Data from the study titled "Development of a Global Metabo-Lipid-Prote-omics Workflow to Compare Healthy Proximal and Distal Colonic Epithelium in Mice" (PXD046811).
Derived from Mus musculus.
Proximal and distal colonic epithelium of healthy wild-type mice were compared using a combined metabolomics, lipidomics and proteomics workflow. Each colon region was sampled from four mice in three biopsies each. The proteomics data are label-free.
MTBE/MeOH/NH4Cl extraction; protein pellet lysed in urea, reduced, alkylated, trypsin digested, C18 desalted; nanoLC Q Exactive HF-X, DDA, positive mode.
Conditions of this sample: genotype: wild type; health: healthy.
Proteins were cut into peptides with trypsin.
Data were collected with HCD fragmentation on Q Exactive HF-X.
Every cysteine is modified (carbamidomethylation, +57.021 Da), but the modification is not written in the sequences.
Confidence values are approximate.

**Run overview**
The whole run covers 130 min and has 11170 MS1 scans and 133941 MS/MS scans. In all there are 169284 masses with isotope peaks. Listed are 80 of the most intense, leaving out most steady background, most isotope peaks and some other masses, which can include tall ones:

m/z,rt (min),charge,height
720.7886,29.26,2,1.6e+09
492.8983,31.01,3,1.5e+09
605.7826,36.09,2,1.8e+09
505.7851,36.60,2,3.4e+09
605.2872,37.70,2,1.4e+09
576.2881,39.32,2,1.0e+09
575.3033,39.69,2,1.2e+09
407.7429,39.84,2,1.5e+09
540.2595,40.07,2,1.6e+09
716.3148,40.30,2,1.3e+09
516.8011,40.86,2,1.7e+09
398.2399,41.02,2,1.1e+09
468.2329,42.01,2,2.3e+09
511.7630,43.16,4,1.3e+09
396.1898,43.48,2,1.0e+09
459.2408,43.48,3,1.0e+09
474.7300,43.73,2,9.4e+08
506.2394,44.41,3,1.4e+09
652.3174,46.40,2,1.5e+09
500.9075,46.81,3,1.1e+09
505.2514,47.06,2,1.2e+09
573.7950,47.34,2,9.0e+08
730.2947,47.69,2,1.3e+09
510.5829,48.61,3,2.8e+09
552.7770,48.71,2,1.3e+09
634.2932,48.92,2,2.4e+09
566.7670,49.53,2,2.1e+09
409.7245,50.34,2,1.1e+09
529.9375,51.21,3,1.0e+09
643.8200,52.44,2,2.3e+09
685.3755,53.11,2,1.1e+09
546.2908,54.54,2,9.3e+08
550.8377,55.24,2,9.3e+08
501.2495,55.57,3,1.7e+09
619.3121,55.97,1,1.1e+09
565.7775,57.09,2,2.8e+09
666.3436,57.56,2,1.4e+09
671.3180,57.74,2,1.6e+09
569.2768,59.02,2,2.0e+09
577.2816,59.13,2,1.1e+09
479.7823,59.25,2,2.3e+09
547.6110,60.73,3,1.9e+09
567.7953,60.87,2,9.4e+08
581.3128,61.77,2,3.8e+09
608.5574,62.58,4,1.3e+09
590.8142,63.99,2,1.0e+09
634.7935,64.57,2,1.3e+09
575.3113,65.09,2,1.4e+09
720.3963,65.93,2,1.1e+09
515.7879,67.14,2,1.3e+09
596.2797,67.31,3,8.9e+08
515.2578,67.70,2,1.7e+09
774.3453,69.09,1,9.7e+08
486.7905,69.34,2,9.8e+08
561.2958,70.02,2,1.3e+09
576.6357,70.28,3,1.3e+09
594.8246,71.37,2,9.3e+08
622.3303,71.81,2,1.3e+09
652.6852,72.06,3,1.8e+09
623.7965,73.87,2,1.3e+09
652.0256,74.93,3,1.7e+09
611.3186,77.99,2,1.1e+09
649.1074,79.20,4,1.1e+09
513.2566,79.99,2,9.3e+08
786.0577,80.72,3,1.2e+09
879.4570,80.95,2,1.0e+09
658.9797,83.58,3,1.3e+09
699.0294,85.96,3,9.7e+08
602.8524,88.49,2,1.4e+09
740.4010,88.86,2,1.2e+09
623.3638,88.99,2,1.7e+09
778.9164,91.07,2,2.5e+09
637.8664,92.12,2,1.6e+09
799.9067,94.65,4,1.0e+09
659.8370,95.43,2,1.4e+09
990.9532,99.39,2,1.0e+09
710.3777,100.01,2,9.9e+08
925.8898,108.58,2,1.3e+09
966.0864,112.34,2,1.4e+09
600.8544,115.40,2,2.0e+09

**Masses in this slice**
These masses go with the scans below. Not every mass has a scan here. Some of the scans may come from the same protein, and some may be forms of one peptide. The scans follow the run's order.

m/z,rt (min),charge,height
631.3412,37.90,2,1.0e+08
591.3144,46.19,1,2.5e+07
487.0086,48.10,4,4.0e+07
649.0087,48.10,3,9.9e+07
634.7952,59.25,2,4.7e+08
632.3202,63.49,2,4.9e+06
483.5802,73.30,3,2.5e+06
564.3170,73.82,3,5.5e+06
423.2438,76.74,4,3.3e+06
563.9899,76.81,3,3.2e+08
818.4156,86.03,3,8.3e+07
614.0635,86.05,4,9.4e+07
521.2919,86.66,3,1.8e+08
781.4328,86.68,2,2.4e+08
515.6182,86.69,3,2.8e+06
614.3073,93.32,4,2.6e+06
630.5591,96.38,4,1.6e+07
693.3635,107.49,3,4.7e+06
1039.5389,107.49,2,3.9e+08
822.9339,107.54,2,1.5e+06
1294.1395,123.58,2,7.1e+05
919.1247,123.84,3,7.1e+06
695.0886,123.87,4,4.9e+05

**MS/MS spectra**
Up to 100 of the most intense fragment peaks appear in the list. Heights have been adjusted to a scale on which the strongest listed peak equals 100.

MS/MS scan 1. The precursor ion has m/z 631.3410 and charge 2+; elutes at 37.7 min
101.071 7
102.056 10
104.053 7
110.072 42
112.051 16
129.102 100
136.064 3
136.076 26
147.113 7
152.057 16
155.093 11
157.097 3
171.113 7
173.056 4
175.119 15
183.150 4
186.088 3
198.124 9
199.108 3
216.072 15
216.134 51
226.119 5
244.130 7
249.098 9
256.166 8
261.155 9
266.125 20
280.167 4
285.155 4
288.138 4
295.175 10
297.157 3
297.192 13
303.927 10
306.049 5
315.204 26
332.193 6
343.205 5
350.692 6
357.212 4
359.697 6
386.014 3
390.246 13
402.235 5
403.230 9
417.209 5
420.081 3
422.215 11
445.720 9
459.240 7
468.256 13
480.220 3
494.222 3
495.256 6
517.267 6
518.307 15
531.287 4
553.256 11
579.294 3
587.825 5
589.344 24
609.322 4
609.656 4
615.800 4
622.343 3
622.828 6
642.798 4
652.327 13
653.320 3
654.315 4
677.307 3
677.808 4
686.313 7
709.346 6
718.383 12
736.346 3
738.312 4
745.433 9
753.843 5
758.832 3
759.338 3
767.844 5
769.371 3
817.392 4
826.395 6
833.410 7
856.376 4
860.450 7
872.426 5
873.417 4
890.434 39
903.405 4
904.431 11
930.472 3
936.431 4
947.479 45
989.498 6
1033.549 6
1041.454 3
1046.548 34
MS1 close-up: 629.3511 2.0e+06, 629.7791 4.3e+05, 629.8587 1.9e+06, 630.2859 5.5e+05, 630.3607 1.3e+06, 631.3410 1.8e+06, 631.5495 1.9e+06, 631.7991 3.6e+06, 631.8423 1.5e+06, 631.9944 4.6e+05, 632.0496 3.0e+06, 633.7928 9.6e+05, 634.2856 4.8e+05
Potential peptides:
1. SKVSDLTQAANK | 0.99
From: Desmin (Des, P31001)
Peak annotations: [(129.102, "y1-H2O"), (216.134, "b2"), (947.479, "y9"), (1046.548, "y10"), (315.204, "b3"), (297.192, "b3-H2O"), (422.215, "y8-NH3++"), (198.124, "b2-H2O"), (403.230, "y4"), (261.155, "y2"), (147.113, "y1"), (244.130, "y2-NH3"), (101.071, "imm Q"), (860.450, "y8"), (517.267, "b5"), (622.828, "prec-NH3++"), (332.193, "y3"), (587.825, "y11++"), (402.235, "b4"), (531.287, "y5"), (199.108, "b2-NH3"), (622.343, "prec-H2O++")]
Looks chimeric with: HQGVMVGM[Oxidation]GQKDSYVGDEAQSKR, 4+, precursor 631.55. Ions: y1 175.119, b2 266.125, y3 390.246, y4 518.307, b5 553.256, y5 589.344, b6 652.327, b7 709.346, y6 718.383, y7 833.410, b8 856.376, y8 890.434, y9 989.498, b10 1041.454

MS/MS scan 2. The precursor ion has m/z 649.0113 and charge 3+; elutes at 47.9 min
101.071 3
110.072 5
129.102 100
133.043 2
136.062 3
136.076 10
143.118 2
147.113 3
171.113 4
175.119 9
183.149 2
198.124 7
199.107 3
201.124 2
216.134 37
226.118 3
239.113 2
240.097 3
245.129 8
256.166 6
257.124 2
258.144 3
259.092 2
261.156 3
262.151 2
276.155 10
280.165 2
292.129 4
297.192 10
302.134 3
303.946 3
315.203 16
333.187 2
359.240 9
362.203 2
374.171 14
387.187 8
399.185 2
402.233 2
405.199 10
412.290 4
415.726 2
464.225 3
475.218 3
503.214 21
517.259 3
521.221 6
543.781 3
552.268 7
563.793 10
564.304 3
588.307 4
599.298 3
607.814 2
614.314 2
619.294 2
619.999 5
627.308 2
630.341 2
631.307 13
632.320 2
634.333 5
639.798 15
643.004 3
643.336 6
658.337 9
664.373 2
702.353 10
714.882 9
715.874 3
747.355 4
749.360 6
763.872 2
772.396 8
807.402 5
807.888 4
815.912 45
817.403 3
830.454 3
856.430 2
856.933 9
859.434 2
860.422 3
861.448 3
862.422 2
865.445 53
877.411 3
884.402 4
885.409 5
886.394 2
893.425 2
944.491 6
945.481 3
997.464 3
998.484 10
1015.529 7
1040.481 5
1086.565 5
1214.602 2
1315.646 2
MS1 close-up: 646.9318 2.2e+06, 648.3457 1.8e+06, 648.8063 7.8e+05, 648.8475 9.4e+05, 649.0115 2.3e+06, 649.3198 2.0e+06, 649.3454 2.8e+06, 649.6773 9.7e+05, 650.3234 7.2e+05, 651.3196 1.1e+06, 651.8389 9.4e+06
Relative to scan 1, this peptide measures about 683.34 Da heavier. The peaks in common include that scan's b2, b3, b4 and b5. Moved by the same mass: that scan's y1 to 830.454 (y7 here), y2 to 944.491 (y8 here), y3 to 1015.529 (y9 here), y4 to 1086.565 (y10 here).
Potential peptides:
1. SKVSDLTQAANKNNDALR | 0.99
From: Desmin (Des, P31001)
Peak annotations: [(865.445, "y16++"), (815.912, "y15++"), (216.134, "b2"), (315.203, "b3"), (702.353, "y6"), (297.192, "b3-H2O"), (658.337, "y12++"), (714.882, "y13++"), (359.240, "y3"), (175.119, "y1"), (856.933, "y16-NH3++"), (772.396, "y14++"), (1015.529, "y9"), (198.124, "b2-H2O"), (944.491, "y8"), (643.336, "prec-NH3+++"), (619.999, "y17+++"), (1086.565, "y10"), (807.402, "y15-NH3++"), (588.307, "y5"), (830.454, "y7"), (643.004, "prec-H2O+++"), (302.134, "int. VSD"), (101.071, "imm Q"), (199.107, "b2-NH3"), (543.781, "y10++"), (599.298, "y11-NH3++"), (517.259, "b5"), (856.430, "y16-H2O++"), (257.124, "int. AAN"), (607.814, "y11++"), (402.233, "b4"), (415.726, "y7++"), (630.341, "b6"), (763.872, "y14-NH3++")]

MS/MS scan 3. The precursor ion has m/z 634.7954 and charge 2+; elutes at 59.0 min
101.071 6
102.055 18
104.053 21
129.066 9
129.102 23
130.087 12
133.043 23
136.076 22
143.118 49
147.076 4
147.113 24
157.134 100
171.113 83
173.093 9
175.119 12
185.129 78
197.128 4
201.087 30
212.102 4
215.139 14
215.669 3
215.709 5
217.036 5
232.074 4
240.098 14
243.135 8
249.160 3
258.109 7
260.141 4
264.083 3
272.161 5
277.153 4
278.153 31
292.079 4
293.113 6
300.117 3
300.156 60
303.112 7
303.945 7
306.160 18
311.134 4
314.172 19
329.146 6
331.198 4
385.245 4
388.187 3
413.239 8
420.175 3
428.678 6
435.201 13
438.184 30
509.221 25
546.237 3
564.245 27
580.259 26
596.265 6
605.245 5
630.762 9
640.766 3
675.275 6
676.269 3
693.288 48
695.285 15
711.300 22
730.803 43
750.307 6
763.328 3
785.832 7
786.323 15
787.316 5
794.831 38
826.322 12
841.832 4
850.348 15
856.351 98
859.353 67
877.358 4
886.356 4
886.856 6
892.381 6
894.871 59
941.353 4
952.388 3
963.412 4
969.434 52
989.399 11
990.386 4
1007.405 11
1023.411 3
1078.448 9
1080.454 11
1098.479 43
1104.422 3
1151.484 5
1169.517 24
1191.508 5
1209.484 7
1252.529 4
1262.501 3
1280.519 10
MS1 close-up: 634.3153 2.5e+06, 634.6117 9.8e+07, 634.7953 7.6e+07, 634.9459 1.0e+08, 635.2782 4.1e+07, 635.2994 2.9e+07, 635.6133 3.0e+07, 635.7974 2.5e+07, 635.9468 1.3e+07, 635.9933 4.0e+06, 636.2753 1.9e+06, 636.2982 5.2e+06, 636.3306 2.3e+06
Potential peptides:
1. VAELYEEEMR | 0.99
From: Desmin (Des, P31001)
Peak annotations: [(856.351, "y6"), (171.113, "b2"), (300.156, "b3"), (969.434, "y7"), (143.118, "a2"), (693.288, "y5"), (1098.479, "y8"), (564.245, "y4"), (1169.517, "y9"), (136.076, "imm Y"), (104.053, "imm M"), (314.172, "int. AEL"), (102.055, "imm E"), (306.160, "y2"), (435.201, "y3"), (175.119, "y1"), (413.239, "b4"), (428.678, "y6++"), (675.275, "y5-H2O"), (272.161, "a3"), (385.245, "a4"), (546.237, "y4-H2O")]

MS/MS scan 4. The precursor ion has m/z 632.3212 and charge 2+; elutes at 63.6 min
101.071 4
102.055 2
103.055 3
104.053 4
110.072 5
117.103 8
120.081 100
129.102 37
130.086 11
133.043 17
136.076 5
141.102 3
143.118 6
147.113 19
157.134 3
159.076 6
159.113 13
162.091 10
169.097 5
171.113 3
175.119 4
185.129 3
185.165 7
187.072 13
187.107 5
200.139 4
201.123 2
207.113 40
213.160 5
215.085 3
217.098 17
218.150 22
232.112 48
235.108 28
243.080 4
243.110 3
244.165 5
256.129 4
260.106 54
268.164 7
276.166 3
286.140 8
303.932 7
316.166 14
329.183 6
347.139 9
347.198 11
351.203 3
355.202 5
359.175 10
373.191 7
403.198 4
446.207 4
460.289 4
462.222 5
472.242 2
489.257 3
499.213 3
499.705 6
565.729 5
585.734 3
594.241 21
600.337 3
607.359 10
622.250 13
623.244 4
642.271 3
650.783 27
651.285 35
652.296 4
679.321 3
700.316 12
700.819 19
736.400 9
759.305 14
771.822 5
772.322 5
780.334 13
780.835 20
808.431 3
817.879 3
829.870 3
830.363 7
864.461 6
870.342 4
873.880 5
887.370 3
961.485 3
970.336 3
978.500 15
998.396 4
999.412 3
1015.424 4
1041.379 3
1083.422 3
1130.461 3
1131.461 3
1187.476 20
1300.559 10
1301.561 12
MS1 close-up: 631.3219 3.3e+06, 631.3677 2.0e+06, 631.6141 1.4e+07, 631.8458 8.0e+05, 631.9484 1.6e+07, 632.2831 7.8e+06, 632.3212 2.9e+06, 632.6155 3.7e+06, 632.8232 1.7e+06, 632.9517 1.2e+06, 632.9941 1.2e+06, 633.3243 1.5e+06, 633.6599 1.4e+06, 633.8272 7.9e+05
Potential peptides:
1. DAVNQEFLATR | 0.98
From: Desmin (Des, P31001)
Peak annotations: [(120.081, "imm F"), (978.500, "y8"), (187.072, "b2"), (607.359, "y5"), (736.400, "y6"), (286.140, "b3"), (864.461, "y7"), (159.076, "a2"), (101.071, "imm Q"), (460.289, "y4"), (175.119, "y1"), (961.485, "y8-NH3"), (276.166, "y2"), (102.055, "imm E")]

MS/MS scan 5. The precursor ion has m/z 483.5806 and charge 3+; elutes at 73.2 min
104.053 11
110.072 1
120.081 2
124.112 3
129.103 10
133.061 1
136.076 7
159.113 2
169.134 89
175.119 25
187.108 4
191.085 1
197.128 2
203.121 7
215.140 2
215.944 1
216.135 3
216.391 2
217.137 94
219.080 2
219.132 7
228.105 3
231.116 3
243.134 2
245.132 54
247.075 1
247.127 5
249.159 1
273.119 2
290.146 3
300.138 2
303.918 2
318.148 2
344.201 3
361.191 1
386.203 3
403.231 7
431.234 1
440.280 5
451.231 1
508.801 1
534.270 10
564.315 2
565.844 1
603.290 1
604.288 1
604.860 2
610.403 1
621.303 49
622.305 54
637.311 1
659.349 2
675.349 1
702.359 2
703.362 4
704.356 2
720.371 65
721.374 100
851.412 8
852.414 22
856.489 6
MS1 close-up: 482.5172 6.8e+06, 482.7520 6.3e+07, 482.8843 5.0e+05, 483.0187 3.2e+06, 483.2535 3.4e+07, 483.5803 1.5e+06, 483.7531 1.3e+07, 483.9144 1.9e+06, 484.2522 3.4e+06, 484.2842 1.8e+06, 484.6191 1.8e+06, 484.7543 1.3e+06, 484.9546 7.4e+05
Potential peptides:
1. MDMSKPDLTAALR | 0.30
From: Desmin (Des, P31001), if the peptide is right
Peak annotations: [(175.119, "y1"), (104.053, "imm M"), (856.489, "y8"), (219.080, "a2"), (659.349, "y12++"), (247.075, "b2")]

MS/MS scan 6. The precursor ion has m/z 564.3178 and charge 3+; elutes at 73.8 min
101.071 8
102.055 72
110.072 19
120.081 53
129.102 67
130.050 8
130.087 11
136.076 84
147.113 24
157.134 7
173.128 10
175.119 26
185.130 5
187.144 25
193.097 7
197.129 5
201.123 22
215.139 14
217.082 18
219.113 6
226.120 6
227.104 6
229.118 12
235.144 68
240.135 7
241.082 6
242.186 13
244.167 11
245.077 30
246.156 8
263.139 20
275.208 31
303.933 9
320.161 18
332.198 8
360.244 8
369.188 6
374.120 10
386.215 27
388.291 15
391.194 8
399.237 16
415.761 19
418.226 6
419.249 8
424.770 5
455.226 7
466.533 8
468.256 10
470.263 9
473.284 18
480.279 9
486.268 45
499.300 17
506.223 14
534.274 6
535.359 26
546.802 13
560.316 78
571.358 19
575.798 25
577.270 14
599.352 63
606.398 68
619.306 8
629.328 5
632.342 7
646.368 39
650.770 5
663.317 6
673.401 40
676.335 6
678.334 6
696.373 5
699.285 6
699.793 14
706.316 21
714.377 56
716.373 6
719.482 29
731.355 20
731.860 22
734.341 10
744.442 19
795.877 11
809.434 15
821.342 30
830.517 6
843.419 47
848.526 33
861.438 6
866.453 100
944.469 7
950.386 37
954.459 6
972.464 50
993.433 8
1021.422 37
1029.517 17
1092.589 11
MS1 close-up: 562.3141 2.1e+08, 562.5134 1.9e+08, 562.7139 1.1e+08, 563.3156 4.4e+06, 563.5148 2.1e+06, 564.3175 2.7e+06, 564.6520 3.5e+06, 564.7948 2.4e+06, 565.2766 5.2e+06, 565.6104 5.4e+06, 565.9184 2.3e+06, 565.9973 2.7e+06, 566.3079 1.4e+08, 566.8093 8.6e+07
Potential peptides:
1. RIESLN[Deamidated]EEIAFLKK | 0.99
From: Desmin (Des, P31001)
Peak annotations: [(102.055, "imm E"), (606.398, "y5"), (129.102, "y1-H2O"), (599.352, "b5"), (714.377, "b6"), (120.081, "imm F"), (972.464, "b8"), (843.419, "b7"), (486.268, "b4"), (848.526, "y7"), (275.208, "y2"), (719.482, "y6"), (535.359, "y4"), (147.113, "y1"), (571.358, "a5"), (415.761, "y7-H2O++"), (399.237, "b3"), (388.291, "y3"), (546.802, "y9++"), (130.087, "y1-NH3"), (1092.589, "y9"), (374.120, "int. N[Deamidated]EE"), (468.256, "b4-H2O"), (480.279, "y8-H2O++"), (332.198, "int. IAF"), (360.244, "y6++"), (944.469, "a8"), (830.517, "y7-H2O"), (954.459, "b8-H2O"), (534.274, "b9-H2O++"), (696.373, "b6-H2O"), (424.770, "y7++")]

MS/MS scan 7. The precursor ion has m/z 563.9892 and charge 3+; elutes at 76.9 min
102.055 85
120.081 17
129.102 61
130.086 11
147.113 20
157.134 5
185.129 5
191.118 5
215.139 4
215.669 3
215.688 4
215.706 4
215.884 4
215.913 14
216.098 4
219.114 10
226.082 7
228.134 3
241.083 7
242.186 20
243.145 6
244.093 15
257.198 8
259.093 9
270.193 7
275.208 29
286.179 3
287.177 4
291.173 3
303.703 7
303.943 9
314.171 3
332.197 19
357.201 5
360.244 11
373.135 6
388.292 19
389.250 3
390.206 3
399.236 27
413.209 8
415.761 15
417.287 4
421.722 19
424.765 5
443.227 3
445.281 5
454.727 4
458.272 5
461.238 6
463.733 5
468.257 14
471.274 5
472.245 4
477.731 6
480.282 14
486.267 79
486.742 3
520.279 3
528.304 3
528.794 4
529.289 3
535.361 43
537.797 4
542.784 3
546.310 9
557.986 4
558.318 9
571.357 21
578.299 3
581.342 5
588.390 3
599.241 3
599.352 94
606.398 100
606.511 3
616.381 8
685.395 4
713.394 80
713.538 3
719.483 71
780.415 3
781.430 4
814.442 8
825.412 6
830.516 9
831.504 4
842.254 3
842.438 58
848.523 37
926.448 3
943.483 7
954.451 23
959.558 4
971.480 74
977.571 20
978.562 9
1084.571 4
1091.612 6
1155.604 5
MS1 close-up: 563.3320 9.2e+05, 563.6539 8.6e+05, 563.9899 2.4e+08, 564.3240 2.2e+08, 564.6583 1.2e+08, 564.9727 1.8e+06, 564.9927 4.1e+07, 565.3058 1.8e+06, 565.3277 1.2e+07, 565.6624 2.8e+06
Against scan 6, the neutral mass is about 0.99 Da lighter. Shared peaks include scan 6's y2, y3, y4, y5, y6, y6++, y7 and y7++. Shifted by that mass, divided by the ion's charge: that scan's b6 to 713.394, b7 to 842.438, b8 to 971.480, y9 to 1091.612, y9++ to 546.310.
Potential peptides:
1. RIESLNEEIAFLKK | 0.99
From: Desmin (Des, P31001)
Peak annotations: [(606.398, "y5"), (599.352, "b5"), (102.055, "imm E"), (713.394, "b6"), (486.267, "b4"), (971.480, "b8"), (719.483, "y6"), (129.102, "y1-H2O"), (842.438, "b7"), (535.361, "y4"), (848.523, "y7"), (275.208, "y2"), (399.236, "b3"), (954.451, "b8-NH3"), (571.357, "a5"), (977.571, "y8"), (147.113, "y1"), (242.186, "int. LK"), (421.722, "b7++"), (388.292, "y3"), (332.197, "int. IAF"), (120.081, "imm F"), (244.093, "int. NE"), (415.761, "y7-H2O++"), (468.257, "b4-H2O"), (480.282, "y8-H2O++"), (360.244, "y6++"), (130.086, "y1-NH3"), (219.114, "int. AF"), (259.093, "int. EE"), (558.318, "prec-NH3+++"), (830.516, "y7-H2O"), (546.310, "y9++"), (814.442, "a7"), (257.198, "y2-H2O"), (413.209, "b7-NH3++"), (270.193, "b2"), (303.703, "y5++"), (226.082, "int. NE-H2O"), (943.483, "a8"), (241.083, "int. EE-H2O"), (1091.612, "y9"), (373.135, "int. NEE"), (825.412, "b7-NH3"), (461.238, "int. EIAF"), (477.731, "b8-NH3++"), (581.342, "b5-H2O"), (445.281, "int. IAFL"), (185.129, "int. IA"), (458.272, "a4"), (191.118, "b3-H2O++"), (357.201, "b6++"), (424.765, "y7++"), (1155.604, "b10"), (157.134, "int. IA-CO"), (959.558, "y8-H2O"), (1084.571, "b9"), (831.504, "y7-NH3"), (537.797, "y9-NH3++"), (685.395, "a6"), (216.098, "int. NE-CO"), (557.986, "prec-H2O+++"), (542.784, "b9++"), (314.171, "int. EIA"), (291.173, "b5-H2O++"), (578.299, "b10++"), (228.134, "int. LN")]

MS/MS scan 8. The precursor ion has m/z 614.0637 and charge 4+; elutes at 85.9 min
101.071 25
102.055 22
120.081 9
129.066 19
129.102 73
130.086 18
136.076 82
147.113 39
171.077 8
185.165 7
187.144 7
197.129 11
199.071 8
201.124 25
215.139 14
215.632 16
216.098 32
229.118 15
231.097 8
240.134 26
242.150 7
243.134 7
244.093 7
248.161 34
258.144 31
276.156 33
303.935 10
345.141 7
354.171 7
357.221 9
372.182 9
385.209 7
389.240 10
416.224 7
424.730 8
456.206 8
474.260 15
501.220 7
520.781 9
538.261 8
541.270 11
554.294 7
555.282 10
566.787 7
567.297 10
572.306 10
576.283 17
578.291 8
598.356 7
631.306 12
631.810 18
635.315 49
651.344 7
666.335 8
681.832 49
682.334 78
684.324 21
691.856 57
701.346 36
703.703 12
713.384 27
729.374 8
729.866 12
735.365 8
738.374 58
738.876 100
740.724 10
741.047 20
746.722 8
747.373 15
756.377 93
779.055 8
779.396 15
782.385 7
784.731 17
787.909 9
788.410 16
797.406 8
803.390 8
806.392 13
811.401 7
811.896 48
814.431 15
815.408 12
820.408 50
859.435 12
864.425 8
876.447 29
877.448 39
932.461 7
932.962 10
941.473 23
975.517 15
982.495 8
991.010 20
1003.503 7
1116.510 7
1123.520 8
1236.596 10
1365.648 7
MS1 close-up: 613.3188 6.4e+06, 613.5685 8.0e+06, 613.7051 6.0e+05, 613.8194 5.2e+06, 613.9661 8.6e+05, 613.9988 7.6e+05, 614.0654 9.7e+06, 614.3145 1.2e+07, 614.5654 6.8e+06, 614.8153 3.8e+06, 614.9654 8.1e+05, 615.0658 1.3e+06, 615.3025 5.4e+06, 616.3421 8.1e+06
Potential peptides:
1. TNEKVELQELNDRFANYIEK | 0.99
From: Desmin (Des, P31001)
Peak annotations: [(756.377, "y12++"), (136.076, "imm Y"), (129.102, "y1-H2O"), (691.856, "y11++"), (820.408, "y13++"), (635.315, "y10++"), (811.896, "y13-NH3++"), (147.113, "y1"), (701.346, "b6"), (276.156, "y2"), (216.098, "b2"), (258.144, "y2-H2O"), (201.124, "int. VE-CO"), (101.071, "imm Q"), (941.473, "y15++"), (102.055, "imm E"), (684.324, "b6-NH3"), (991.010, "y16++"), (130.086, "y1-NH3"), (784.731, "y19+++"), (747.373, "y12-H2O++"), (814.431, "b7"), (229.118, "int. VE"), (215.139, "int. EL-CO"), (703.703, "y17+++"), (572.306, "b5"), (932.962, "y15-NH3++"), (389.240, "y3"), (555.282, "b5-NH3"), (520.781, "y8++"), (120.081, "imm F"), (199.071, "b2-NH3"), (578.291, "y9++"), (456.206, "b4-NH3"), (797.406, "b7-NH3"), (982.495, "y16-NH3++"), (746.722, "y18+++"), (811.401, "y13-H2O++"), (345.141, "b3"), (243.134, "int. EL"), (244.093, "int. NE"), (242.150, "int. LQ"), (932.461, "y15-H2O++"), (554.294, "b5-H2O")]
Looks chimeric with: LKDLGADYVLTEEELRMPETK, 4+, precursor 613.32. Ions: y2 248.161, y4 474.260, b6 598.356, b7 713.384, b8 876.447, b9 975.517

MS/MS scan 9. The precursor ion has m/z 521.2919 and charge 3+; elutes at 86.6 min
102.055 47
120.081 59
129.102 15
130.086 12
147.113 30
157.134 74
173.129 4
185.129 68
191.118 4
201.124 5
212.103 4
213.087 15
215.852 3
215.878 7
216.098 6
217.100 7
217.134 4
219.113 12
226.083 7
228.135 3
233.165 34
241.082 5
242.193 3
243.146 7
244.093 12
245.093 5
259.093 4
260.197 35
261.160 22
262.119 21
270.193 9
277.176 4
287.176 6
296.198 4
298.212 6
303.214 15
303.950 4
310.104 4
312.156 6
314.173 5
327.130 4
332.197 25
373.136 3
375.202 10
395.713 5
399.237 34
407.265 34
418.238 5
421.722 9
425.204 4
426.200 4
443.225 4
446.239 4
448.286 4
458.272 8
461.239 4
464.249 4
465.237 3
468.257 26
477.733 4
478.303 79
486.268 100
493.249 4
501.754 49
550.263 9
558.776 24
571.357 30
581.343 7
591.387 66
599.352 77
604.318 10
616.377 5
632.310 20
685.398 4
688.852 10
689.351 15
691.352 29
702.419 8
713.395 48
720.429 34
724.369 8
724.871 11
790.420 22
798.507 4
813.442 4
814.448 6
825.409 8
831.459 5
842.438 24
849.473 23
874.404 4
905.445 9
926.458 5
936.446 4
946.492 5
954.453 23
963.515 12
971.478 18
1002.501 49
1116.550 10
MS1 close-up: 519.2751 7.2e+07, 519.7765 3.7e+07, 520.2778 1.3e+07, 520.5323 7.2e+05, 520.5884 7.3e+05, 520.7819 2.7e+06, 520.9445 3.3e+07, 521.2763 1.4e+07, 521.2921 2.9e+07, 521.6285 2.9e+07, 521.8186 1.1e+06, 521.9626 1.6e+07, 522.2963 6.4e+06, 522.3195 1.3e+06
Against scan 7, this peptide measures about 128.09 Da lighter. Recurring here: that scan's b3, b4, b5, b6, b7, b7++, b8 and y1. Moved by the same mass, divided by the ion's charge: scan 7's y3 to 260.197 (y2 here), y4 to 407.265 (y3 here), y5 to 478.303 (y4 here), y6 to 591.387 (y5 here), y6++ to 296.198 (y5++ here).
Potential peptides:
1. RIESLNEEIAFLK | 0.99
From: Desmin (Des, P31001)
Peak annotations: [(486.268, "b4"), (478.303, "y4"), (599.352, "b5"), (591.387, "y5"), (120.081, "imm F"), (713.395, "b6"), (102.055, "imm E"), (260.197, "y2"), (407.265, "y3"), (233.165, "int. FL-CO"), (399.237, "b3"), (720.429, "y6"), (147.113, "y1"), (571.357, "a5"), (468.257, "b4-H2O"), (332.197, "int. IAF"), (842.438, "b7"), (849.473, "y7"), (954.453, "b8-NH3"), (261.160, "int. FL"), (971.478, "b8"), (129.102, "y1-H2O"), (130.086, "y1-NH3"), (219.113, "int. AF"), (963.515, "y8"), (244.093, "int. NE"), (421.722, "b7++"), (270.193, "b2"), (825.409, "b7-NH3"), (458.272, "a4"), (702.419, "y6-H2O"), (226.083, "int. NE-H2O"), (581.343, "b5-H2O"), (216.098, "int. NE-CO"), (201.124, "int. SL"), (241.082, "int. EE-H2O"), (314.173, "int. EIA"), (946.492, "y8-NH3"), (831.459, "y7-H2O"), (191.118, "b3-H2O++"), (685.398, "a6"), (296.198, "y5++"), (259.093, "int. EE"), (461.239, "int. EIAF"), (173.129, "int. SL-CO"), (477.733, "b8-NH3++"), (373.136, "int. NEE"), (228.135, "int. LN")]
Looks chimeric with: LALFNPDVSWDRK, 3+, precursor 520.94. Ions: b2 185.129, b3 298.212, y2 303.214, y3 418.238, y4 604.318, y5 691.352, y6 790.420, y7 905.445, y8 1002.501, y9 1116.550

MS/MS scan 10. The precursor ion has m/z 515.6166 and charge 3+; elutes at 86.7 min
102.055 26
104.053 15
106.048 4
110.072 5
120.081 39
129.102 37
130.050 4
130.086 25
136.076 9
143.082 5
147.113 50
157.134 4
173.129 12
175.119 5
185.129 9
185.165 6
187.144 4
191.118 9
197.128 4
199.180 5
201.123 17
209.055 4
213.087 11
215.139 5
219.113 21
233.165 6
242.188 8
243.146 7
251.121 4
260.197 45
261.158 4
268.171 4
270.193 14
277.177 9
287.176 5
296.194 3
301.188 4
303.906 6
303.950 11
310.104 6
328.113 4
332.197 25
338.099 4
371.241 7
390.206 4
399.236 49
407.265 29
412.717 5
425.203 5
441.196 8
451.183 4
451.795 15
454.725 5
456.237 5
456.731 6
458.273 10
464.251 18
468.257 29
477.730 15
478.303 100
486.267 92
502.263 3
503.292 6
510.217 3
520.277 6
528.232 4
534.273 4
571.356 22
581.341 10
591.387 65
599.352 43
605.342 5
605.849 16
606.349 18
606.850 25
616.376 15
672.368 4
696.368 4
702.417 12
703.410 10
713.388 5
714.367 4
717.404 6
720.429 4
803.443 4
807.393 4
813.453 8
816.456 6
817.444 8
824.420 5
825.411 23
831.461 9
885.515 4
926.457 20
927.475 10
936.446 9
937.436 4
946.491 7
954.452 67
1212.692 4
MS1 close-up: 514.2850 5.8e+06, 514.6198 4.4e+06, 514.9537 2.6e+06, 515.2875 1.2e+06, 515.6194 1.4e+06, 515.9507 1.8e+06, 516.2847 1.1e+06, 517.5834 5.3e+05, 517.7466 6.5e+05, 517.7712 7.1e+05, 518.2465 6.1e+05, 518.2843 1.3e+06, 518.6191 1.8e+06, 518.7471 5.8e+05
Relative to scan 9, this peptide measures about 17.03 Da lighter. The peaks in common include scan 9's b5, y1, y2, y3, y4, y5, y5++ and y6. Moved by the same mass: scan 9's b6 to 696.368, b7 to 825.411, b8 to 954.452, y8 to 946.491.
Potential peptides:
1. RIESLN[Ammonia-loss]EEIAFLK | 0.75
From: Desmin (Des, P31001), if the peptide is right
Peak annotations: [(478.303, "y4"), (486.267, "b4"), (954.452, "b8"), (591.387, "y5"), (147.113, "y1"), (399.236, "b3"), (260.197, "y2"), (599.352, "b5"), (120.081, "imm F"), (129.102, "y1-H2O"), (468.257, "b4-H2O"), (407.265, "y3"), (102.055, "imm E"), (332.197, "int. IAF"), (130.086, "y1-NH3"), (825.411, "b7"), (571.356, "a5"), (219.113, "int. AF"), (926.457, "a8"), (201.123, "int. SL"), (477.730, "b8++"), (270.193, "b2"), (702.417, "y6-H2O"), (173.129, "int. SL-CO"), (703.410, "y6-NH3"), (458.273, "a4"), (581.341, "b5-H2O"), (831.461, "y7-H2O"), (936.446, "b8-H2O"), (185.129, "int. IA"), (191.118, "b3-H2O++"), (242.188, "y2-H2O"), (946.491, "y8"), (371.241, "a3"), (233.165, "int. FL-CO"), (807.393, "b7-H2O"), (720.429, "y6"), (534.273, "b9++"), (261.158, "int. FL"), (696.368, "b6"), (157.134, "int. IA-CO"), (296.194, "y5++")]

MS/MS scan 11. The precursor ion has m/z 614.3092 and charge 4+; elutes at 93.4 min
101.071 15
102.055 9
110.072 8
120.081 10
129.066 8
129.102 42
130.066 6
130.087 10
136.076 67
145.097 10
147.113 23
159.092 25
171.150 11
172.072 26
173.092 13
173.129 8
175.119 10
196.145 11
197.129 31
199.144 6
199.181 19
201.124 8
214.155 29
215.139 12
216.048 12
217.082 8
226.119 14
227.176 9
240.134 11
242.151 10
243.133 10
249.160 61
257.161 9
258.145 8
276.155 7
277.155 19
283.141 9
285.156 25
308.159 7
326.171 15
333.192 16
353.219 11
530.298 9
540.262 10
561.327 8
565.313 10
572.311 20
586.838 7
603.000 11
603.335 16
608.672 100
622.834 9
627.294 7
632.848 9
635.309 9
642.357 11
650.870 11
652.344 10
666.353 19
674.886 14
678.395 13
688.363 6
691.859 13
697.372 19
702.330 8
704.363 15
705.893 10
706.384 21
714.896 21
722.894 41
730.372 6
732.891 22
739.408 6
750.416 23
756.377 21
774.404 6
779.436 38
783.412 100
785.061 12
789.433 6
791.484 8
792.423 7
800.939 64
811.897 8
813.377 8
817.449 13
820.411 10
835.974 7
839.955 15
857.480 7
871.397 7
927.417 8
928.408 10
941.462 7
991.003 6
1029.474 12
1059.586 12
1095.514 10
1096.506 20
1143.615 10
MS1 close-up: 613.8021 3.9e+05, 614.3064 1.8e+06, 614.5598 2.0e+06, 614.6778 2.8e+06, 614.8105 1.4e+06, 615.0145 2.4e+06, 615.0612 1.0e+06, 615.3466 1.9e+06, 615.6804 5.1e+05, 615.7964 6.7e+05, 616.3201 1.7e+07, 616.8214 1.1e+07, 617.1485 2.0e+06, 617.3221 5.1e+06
Compared with scan 8, this peptide measures about 0.98 Da heavier. Shared peaks include scan 8's y1, y2, y10++, y11++, y12++, y13++, y15++ and y16++. Moved by the same mass, divided by the ion's charge: scan 8's b2 to 217.082, b6 to 702.330, y19+++ to 785.061.
Potential peptides:
1. TN[Deamidated]EKVELQELNDRFANYIEK | 0.98
From: Desmin (Des, P31001)
Peak annotations: [(136.076, "imm Y"), (129.102, "y1-H2O"), (147.113, "y1"), (756.377, "y12++"), (666.353, "y5"), (101.071, "imm Q"), (691.859, "y11++"), (785.061, "y19+++"), (130.087, "y1-NH3"), (820.411, "y13++"), (120.081, "imm F"), (635.309, "y10++"), (102.055, "imm E"), (702.330, "b6"), (811.897, "y13-NH3++"), (258.145, "y2-H2O"), (217.082, "b2"), (941.462, "y15++"), (276.155, "y2"), (130.066, "y2-NH3++"), (991.003, "y16++")]

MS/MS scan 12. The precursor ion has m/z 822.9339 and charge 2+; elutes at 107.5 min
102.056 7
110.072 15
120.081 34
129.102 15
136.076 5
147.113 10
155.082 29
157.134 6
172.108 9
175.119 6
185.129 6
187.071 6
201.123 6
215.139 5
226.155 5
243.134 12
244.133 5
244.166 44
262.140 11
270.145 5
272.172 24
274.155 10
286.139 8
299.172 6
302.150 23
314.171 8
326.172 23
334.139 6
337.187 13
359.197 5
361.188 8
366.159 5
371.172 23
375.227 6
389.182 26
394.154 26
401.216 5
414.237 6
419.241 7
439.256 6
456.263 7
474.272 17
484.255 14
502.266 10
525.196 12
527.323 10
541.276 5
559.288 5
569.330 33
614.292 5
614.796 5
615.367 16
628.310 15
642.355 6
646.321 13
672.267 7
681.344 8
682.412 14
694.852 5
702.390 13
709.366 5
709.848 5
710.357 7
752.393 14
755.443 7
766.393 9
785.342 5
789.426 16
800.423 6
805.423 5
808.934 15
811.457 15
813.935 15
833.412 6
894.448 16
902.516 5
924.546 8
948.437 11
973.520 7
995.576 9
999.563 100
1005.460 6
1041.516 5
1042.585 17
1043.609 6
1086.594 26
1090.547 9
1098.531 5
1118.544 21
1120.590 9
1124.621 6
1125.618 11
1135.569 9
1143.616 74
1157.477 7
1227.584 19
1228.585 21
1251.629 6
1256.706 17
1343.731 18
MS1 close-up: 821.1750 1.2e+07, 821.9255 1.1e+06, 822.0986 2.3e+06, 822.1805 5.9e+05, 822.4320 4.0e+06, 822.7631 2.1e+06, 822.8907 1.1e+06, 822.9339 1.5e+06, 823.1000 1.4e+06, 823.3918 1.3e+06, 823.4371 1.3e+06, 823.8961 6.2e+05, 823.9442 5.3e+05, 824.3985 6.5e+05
Potential peptides:
1. PGFSLGSPLSSPVFPR | 0.90
From: Desmin (Des, P31001)
Peak annotations: [(999.563, "y9"), (1143.616, "y11"), (120.081, "imm F"), (155.082, "b2"), (389.182, "b4"), (1086.594, "y10"), (272.172, "y2"), (302.150, "b3"), (371.172, "b4-H2O"), (1343.731, "y13"), (1256.706, "y12"), (474.272, "a5"), (615.367, "y5"), (789.426, "y7"), (813.935, "prec-H2O++"), (628.310, "b7-H2O"), (484.255, "b5-H2O"), (646.321, "b7"), (702.390, "y6"), (274.155, "a3"), (502.266, "b5"), (361.188, "a4"), (419.241, "y3"), (175.119, "y1"), (201.123, "int. SL"), (902.516, "y8"), (541.276, "b6-H2O"), (559.288, "b6")]

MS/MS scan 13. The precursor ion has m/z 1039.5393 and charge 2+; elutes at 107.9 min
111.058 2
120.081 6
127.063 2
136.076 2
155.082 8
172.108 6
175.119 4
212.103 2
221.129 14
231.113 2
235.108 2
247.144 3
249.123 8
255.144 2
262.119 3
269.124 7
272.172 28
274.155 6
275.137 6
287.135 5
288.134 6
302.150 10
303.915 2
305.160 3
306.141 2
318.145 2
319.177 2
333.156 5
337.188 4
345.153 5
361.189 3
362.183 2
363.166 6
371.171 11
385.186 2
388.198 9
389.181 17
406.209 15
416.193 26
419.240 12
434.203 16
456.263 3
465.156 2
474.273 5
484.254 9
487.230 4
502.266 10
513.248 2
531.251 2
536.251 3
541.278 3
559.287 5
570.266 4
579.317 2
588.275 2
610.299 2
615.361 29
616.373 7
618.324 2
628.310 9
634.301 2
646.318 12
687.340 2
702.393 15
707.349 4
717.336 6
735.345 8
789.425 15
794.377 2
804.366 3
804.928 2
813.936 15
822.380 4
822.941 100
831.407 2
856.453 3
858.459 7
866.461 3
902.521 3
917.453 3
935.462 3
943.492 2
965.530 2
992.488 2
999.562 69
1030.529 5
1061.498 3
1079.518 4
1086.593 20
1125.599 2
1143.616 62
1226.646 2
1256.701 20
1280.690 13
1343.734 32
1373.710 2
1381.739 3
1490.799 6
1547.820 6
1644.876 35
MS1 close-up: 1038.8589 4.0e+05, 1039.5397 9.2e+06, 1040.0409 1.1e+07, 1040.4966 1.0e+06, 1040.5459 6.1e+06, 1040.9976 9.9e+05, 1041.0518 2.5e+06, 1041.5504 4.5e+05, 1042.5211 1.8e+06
Relative to scan 12, this peptide measures about 433.21 Da heavier. Recurring here: scan 12's y5, y6, y7, y9, y10, y11, y12 and y13. Shifted by that mass: scan 12's b3 to 735.345 (b8 here), b4 to 822.380 (b9 here), b5 to 935.462 (b10 here), b6 to 992.488 (b11 here), b7 to 1079.518 (b12 here).
Potential peptides:
1. TFGGAPGFSLGSPLSSPVFPR | 0.99
From: Desmin (Des, P31001)
Peak annotations: [(822.941, "y16++"), (999.562, "y9"), (1143.616, "y11"), (1644.876, "y16"), (1343.734, "y13"), (615.361, "y5"), (272.172, "y2"), (416.193, "b5-H2O"), (1256.701, "y12"), (1086.593, "y10"), (389.181, "int. PGFS"), (434.203, "b5"), (813.936, "y16-H2O++"), (702.393, "y6"), (789.425, "y7"), (406.209, "a5"), (221.129, "a2"), (419.240, "y3"), (302.150, "int. PGF"), (502.266, "int. PGFSL"), (249.123, "b2"), (735.345, "b8"), (155.082, "int. PG"), (858.459, "y17++"), (717.336, "b8-H2O"), (120.081, "imm F"), (363.166, "b4"), (1547.820, "y15"), (288.134, "b3-H2O"), (1490.799, "y14"), (345.153, "b4-H2O"), (333.156, "int. FGGA"), (1030.529, "prec-H2O++"), (559.287, "int. PGFSLG"), (570.266, "b7-H2O"), (1079.518, "b12"), (822.380, "b9"), (175.119, "y1"), (707.349, "a8"), (935.462, "b10"), (262.119, "int. FGG"), (917.453, "b10-H2O"), (804.366, "b9-H2O"), (1061.498, "b12-H2O"), (247.144, "int. VF"), (255.144, "y2-NH3"), (231.113, "b2-H2O"), (513.248, "b6-H2O"), (588.275, "b7"), (1125.599, "y11-H2O"), (531.251, "b6"), (992.488, "b11"), (235.108, "int. FS")]

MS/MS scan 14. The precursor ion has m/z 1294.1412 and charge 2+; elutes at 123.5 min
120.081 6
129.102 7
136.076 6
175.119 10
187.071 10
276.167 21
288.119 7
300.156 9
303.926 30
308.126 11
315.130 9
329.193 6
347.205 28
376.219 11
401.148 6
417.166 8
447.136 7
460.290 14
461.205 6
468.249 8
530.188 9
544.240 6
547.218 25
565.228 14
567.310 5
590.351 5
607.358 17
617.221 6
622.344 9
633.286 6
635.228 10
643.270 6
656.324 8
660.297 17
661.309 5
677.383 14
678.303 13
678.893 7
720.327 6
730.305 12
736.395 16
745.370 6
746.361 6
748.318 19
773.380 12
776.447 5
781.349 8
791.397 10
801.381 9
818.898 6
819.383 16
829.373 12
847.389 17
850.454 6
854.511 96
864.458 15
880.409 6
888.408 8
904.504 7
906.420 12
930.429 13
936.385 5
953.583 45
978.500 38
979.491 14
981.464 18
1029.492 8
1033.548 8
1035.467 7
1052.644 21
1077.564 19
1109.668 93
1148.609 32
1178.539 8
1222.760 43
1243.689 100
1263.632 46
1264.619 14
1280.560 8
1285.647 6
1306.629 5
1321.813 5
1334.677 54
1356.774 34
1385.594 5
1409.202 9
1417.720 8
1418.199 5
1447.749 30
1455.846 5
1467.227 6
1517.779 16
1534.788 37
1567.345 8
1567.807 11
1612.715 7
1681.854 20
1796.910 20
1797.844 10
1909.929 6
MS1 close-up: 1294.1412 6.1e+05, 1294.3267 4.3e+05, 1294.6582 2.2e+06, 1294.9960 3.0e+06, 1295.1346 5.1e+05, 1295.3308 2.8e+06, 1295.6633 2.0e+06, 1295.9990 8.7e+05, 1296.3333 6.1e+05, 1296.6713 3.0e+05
Against scan 4, this peptide measures about 1323.64 Da heavier. Recurring here: that scan's y1, y2, y4, y5, y6, y7 and y8.
Potential peptides:
1. SYGAGELLDFSLADAVNQEFLATR | 0.99
From: Desmin (Des, P31001)
Peak annotations: [(1334.677, "y12"), (1263.632, "y11"), (978.500, "y8"), (1534.788, "y14"), (1148.609, "y10"), (1447.749, "y13"), (347.205, "y3"), (547.218, "b6-H2O"), (276.167, "y2"), (1796.910, "y16"), (1681.854, "y15"), (1077.564, "y9"), (607.358, "y5"), (660.297, "b7-H2O"), (1517.779, "y14-NH3"), (736.395, "y6"), (864.458, "y7"), (565.228, "b6"), (460.290, "y4"), (678.303, "b7"), (906.420, "b9"), (773.380, "b8-H2O"), (308.126, "b3"), (791.397, "b8"), (175.119, "y1"), (315.130, "int. GAGE"), (300.156, "int. GEL"), (888.408, "b9-H2O"), (1035.467, "b10-H2O"), (329.193, "y3-H2O"), (1285.647, "prec-NH3++"), (120.081, "imm F"), (136.076, "imm Y"), (1306.629, "b13-H2O")]

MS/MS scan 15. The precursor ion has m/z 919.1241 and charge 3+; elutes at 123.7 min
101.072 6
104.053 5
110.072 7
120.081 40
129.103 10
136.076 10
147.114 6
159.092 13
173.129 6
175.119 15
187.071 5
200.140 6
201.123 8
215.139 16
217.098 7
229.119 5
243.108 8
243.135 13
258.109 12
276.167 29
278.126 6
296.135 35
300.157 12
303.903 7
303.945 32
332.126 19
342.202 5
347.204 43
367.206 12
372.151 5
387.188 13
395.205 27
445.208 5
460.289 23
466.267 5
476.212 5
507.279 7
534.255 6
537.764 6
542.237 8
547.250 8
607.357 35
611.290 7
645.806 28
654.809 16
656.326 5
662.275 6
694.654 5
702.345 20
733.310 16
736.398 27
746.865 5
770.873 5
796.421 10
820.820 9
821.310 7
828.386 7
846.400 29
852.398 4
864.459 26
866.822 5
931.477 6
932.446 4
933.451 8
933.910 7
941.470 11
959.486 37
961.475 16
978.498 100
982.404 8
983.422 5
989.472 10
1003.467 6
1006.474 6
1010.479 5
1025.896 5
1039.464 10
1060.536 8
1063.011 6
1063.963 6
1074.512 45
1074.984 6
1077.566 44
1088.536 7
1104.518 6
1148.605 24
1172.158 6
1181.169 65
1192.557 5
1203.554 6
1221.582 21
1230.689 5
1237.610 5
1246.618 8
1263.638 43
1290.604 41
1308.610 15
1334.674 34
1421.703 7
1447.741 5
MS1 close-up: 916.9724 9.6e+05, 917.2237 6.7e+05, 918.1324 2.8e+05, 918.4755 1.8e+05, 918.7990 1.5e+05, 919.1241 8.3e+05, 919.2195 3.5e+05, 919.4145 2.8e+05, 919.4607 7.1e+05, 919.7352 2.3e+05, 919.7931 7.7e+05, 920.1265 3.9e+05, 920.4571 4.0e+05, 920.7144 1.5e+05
Compared with scan 14, the neutral mass is about 168.08 Da heavier. Shared peaks include that scan's y6, y7, y8, y9, y10, y11, y12 and y13. Moved by the same mass: scan 14's b3 to 476.212 (b5 here), b6 to 733.310 (b8 here), b7 to 846.400 (b9 here), b8 to 959.486 (b10 here), b9 to 1074.512 (b11 here).
Potential peptides:
1. APSYGAGELLDFSLADAVNQEFLATR | 0.98
From: Desmin (Des, P31001)
Peak annotations: [(978.498, "y8"), (1074.512, "b11"), (1077.566, "y9"), (1263.638, "y11"), (347.204, "y3"), (1290.604, "b13-H2O"), (120.081, "imm F"), (959.486, "b10"), (607.357, "y5"), (1334.674, "y12"), (276.167, "y2"), (846.400, "b9"), (736.398, "y6"), (864.459, "y7"), (1148.605, "y10"), (460.289, "y4"), (1221.582, "b12"), (961.475, "y8-NH3"), (215.139, "int. EL-CO"), (733.310, "b8"), (1308.610, "b13"), (175.119, "y1"), (243.135, "int. EL"), (387.188, "int. SLAD"), (300.157, "int. GEL"), (258.109, "int. QE"), (941.470, "b10-H2O"), (136.076, "imm Y"), (243.108, "int. NQ"), (547.250, "b6"), (201.123, "int. SL"), (1060.536, "y9-NH3"), (1246.618, "y11-NH3"), (1421.703, "b14"), (828.386, "b9-H2O"), (101.072, "imm Q"), (173.129, "int. SL-CO"), (372.151, "int. NQE"), (476.212, "b5"), (229.119, "int. LD"), (342.202, "int. LLD"), (1447.741, "y13"), (187.071, "int. GE")]

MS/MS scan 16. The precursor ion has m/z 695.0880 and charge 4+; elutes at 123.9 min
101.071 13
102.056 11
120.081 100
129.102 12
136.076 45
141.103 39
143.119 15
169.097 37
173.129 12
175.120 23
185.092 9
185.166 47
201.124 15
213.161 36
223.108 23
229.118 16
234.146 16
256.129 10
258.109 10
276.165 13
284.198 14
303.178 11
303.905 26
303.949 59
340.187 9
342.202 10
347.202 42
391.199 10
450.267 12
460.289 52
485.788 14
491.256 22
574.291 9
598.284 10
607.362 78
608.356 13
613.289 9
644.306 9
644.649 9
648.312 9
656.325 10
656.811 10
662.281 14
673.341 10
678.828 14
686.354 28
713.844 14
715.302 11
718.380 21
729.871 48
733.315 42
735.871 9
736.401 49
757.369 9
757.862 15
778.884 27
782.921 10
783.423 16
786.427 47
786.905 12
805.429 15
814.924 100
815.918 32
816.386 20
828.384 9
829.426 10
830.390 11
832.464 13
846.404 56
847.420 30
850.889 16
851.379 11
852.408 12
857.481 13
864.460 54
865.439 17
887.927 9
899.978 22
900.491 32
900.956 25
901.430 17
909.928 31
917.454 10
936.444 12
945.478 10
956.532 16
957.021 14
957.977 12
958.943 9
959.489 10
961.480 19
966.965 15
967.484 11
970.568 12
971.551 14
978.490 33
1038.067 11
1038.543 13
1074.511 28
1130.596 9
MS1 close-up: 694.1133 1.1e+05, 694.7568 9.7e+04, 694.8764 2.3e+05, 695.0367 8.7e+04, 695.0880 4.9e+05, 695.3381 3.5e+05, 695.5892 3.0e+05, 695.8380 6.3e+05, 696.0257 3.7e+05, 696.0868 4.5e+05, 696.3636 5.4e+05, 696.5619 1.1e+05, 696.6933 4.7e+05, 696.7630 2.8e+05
Compared with scan 15, this peptide measures about 21.97 Da heavier. Shared peaks include scan 15's y1, y2, y3, y4, y5, y6, y7 and y8.
Potential peptides:
1. APSYGAGELLDFSLADAVNQEFLATR with a sodium ion in place of a proton (+21.982 Da) (unlocalised) | 0.90
From: Desmin (Des, P31001)
Peak annotations: [(120.081, "imm F"), (607.362, "y5"), (846.404, "b9"), (864.460, "y7"), (460.289, "y4"), (736.401, "y6"), (136.076, "imm Y"), (347.202, "y3"), (733.315, "b8"), (141.103, "a2"), (169.097, "b2"), (978.490, "y8"), (909.928, "y16++"), (847.420, "y7-NH3"), (1074.511, "b11"), (778.884, "y14++"), (175.120, "y1"), (718.380, "y6-H2O"), (961.480, "y8-NH3"), (901.430, "y16-NH3++"), (229.118, "int. LD"), (201.124, "int. SL"), (678.828, "y12++"), (276.165, "y2"), (101.071, "imm Q"), (173.129, "int. SL-CO"), (852.408, "y15++"), (957.977, "y17-NH3++"), (715.302, "b8-H2O"), (102.056, "imm E"), (342.202, "int. LLD"), (959.489, "b10"), (258.109, "int. QE"), (256.129, "b3"), (185.092, "int. PS"), (828.384, "b9-H2O"), (1130.596, "y10-H2O")]

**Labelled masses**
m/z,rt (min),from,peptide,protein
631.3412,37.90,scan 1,SKVSDLTQAANK,Des
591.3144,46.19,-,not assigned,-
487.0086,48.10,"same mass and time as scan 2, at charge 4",SKVSDLTQAANKNNDALR,Des
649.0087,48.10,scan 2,SKVSDLTQAANKNNDALR,Des
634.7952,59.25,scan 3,VAELYEEEMR,Des
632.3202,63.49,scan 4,DAVNQEFLATR,Des
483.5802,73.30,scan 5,MDMSKPDLTAALR (only a guess),"Des, if the peptide is right"
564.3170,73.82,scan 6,RIESLN[Deamidated]EEIAFLKK,Des
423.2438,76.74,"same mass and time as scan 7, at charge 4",RIESLNEEIAFLKK,Des
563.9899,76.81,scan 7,RIESLNEEIAFLKK,Des
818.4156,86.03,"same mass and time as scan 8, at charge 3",TNEKVELQELNDRFANYIEK,Des
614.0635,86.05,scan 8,TNEKVELQELNDRFANYIEK,Des
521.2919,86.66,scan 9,RIESLNEEIAFLK,Des
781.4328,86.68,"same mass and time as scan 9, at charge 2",RIESLNEEIAFLK,Des
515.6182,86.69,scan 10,RIESLN[Ammonia-loss]EEIAFLK (uncertain),"Des, if the peptide is right"
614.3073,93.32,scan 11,TN[Deamidated]EKVELQELNDRFANYIEK,Des
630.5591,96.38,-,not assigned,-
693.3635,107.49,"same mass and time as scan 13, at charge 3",TFGGAPGFSLGSPLSSPVFPR,Des
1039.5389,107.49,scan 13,TFGGAPGFSLGSPLSSPVFPR,Des
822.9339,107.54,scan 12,PGFSLGSPLSSPVFPR,Des
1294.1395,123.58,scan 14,SYGAGELLDFSLADAVNQEFLATR,Des
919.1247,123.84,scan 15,APSYGAGELLDFSLADAVNQEFLATR,Des
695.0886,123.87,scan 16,"APSYGAGELLDFSLADAVNQEFLATR and a sodium ion in place of a proton (+21.982 Da), position not fixed by the fragments",Des

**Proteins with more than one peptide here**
- Scans 1, 2, 3, 4, 6, 7, 8, 9, 11, 12, 13, 14, 15 and 16: 11 peptides of Desmin (Des, P31001). These scans cover residues 17-37, 79-124, 150-159, 227-240 and 297-314 of its 469 residues. Scans 5 and 10 may belong here too.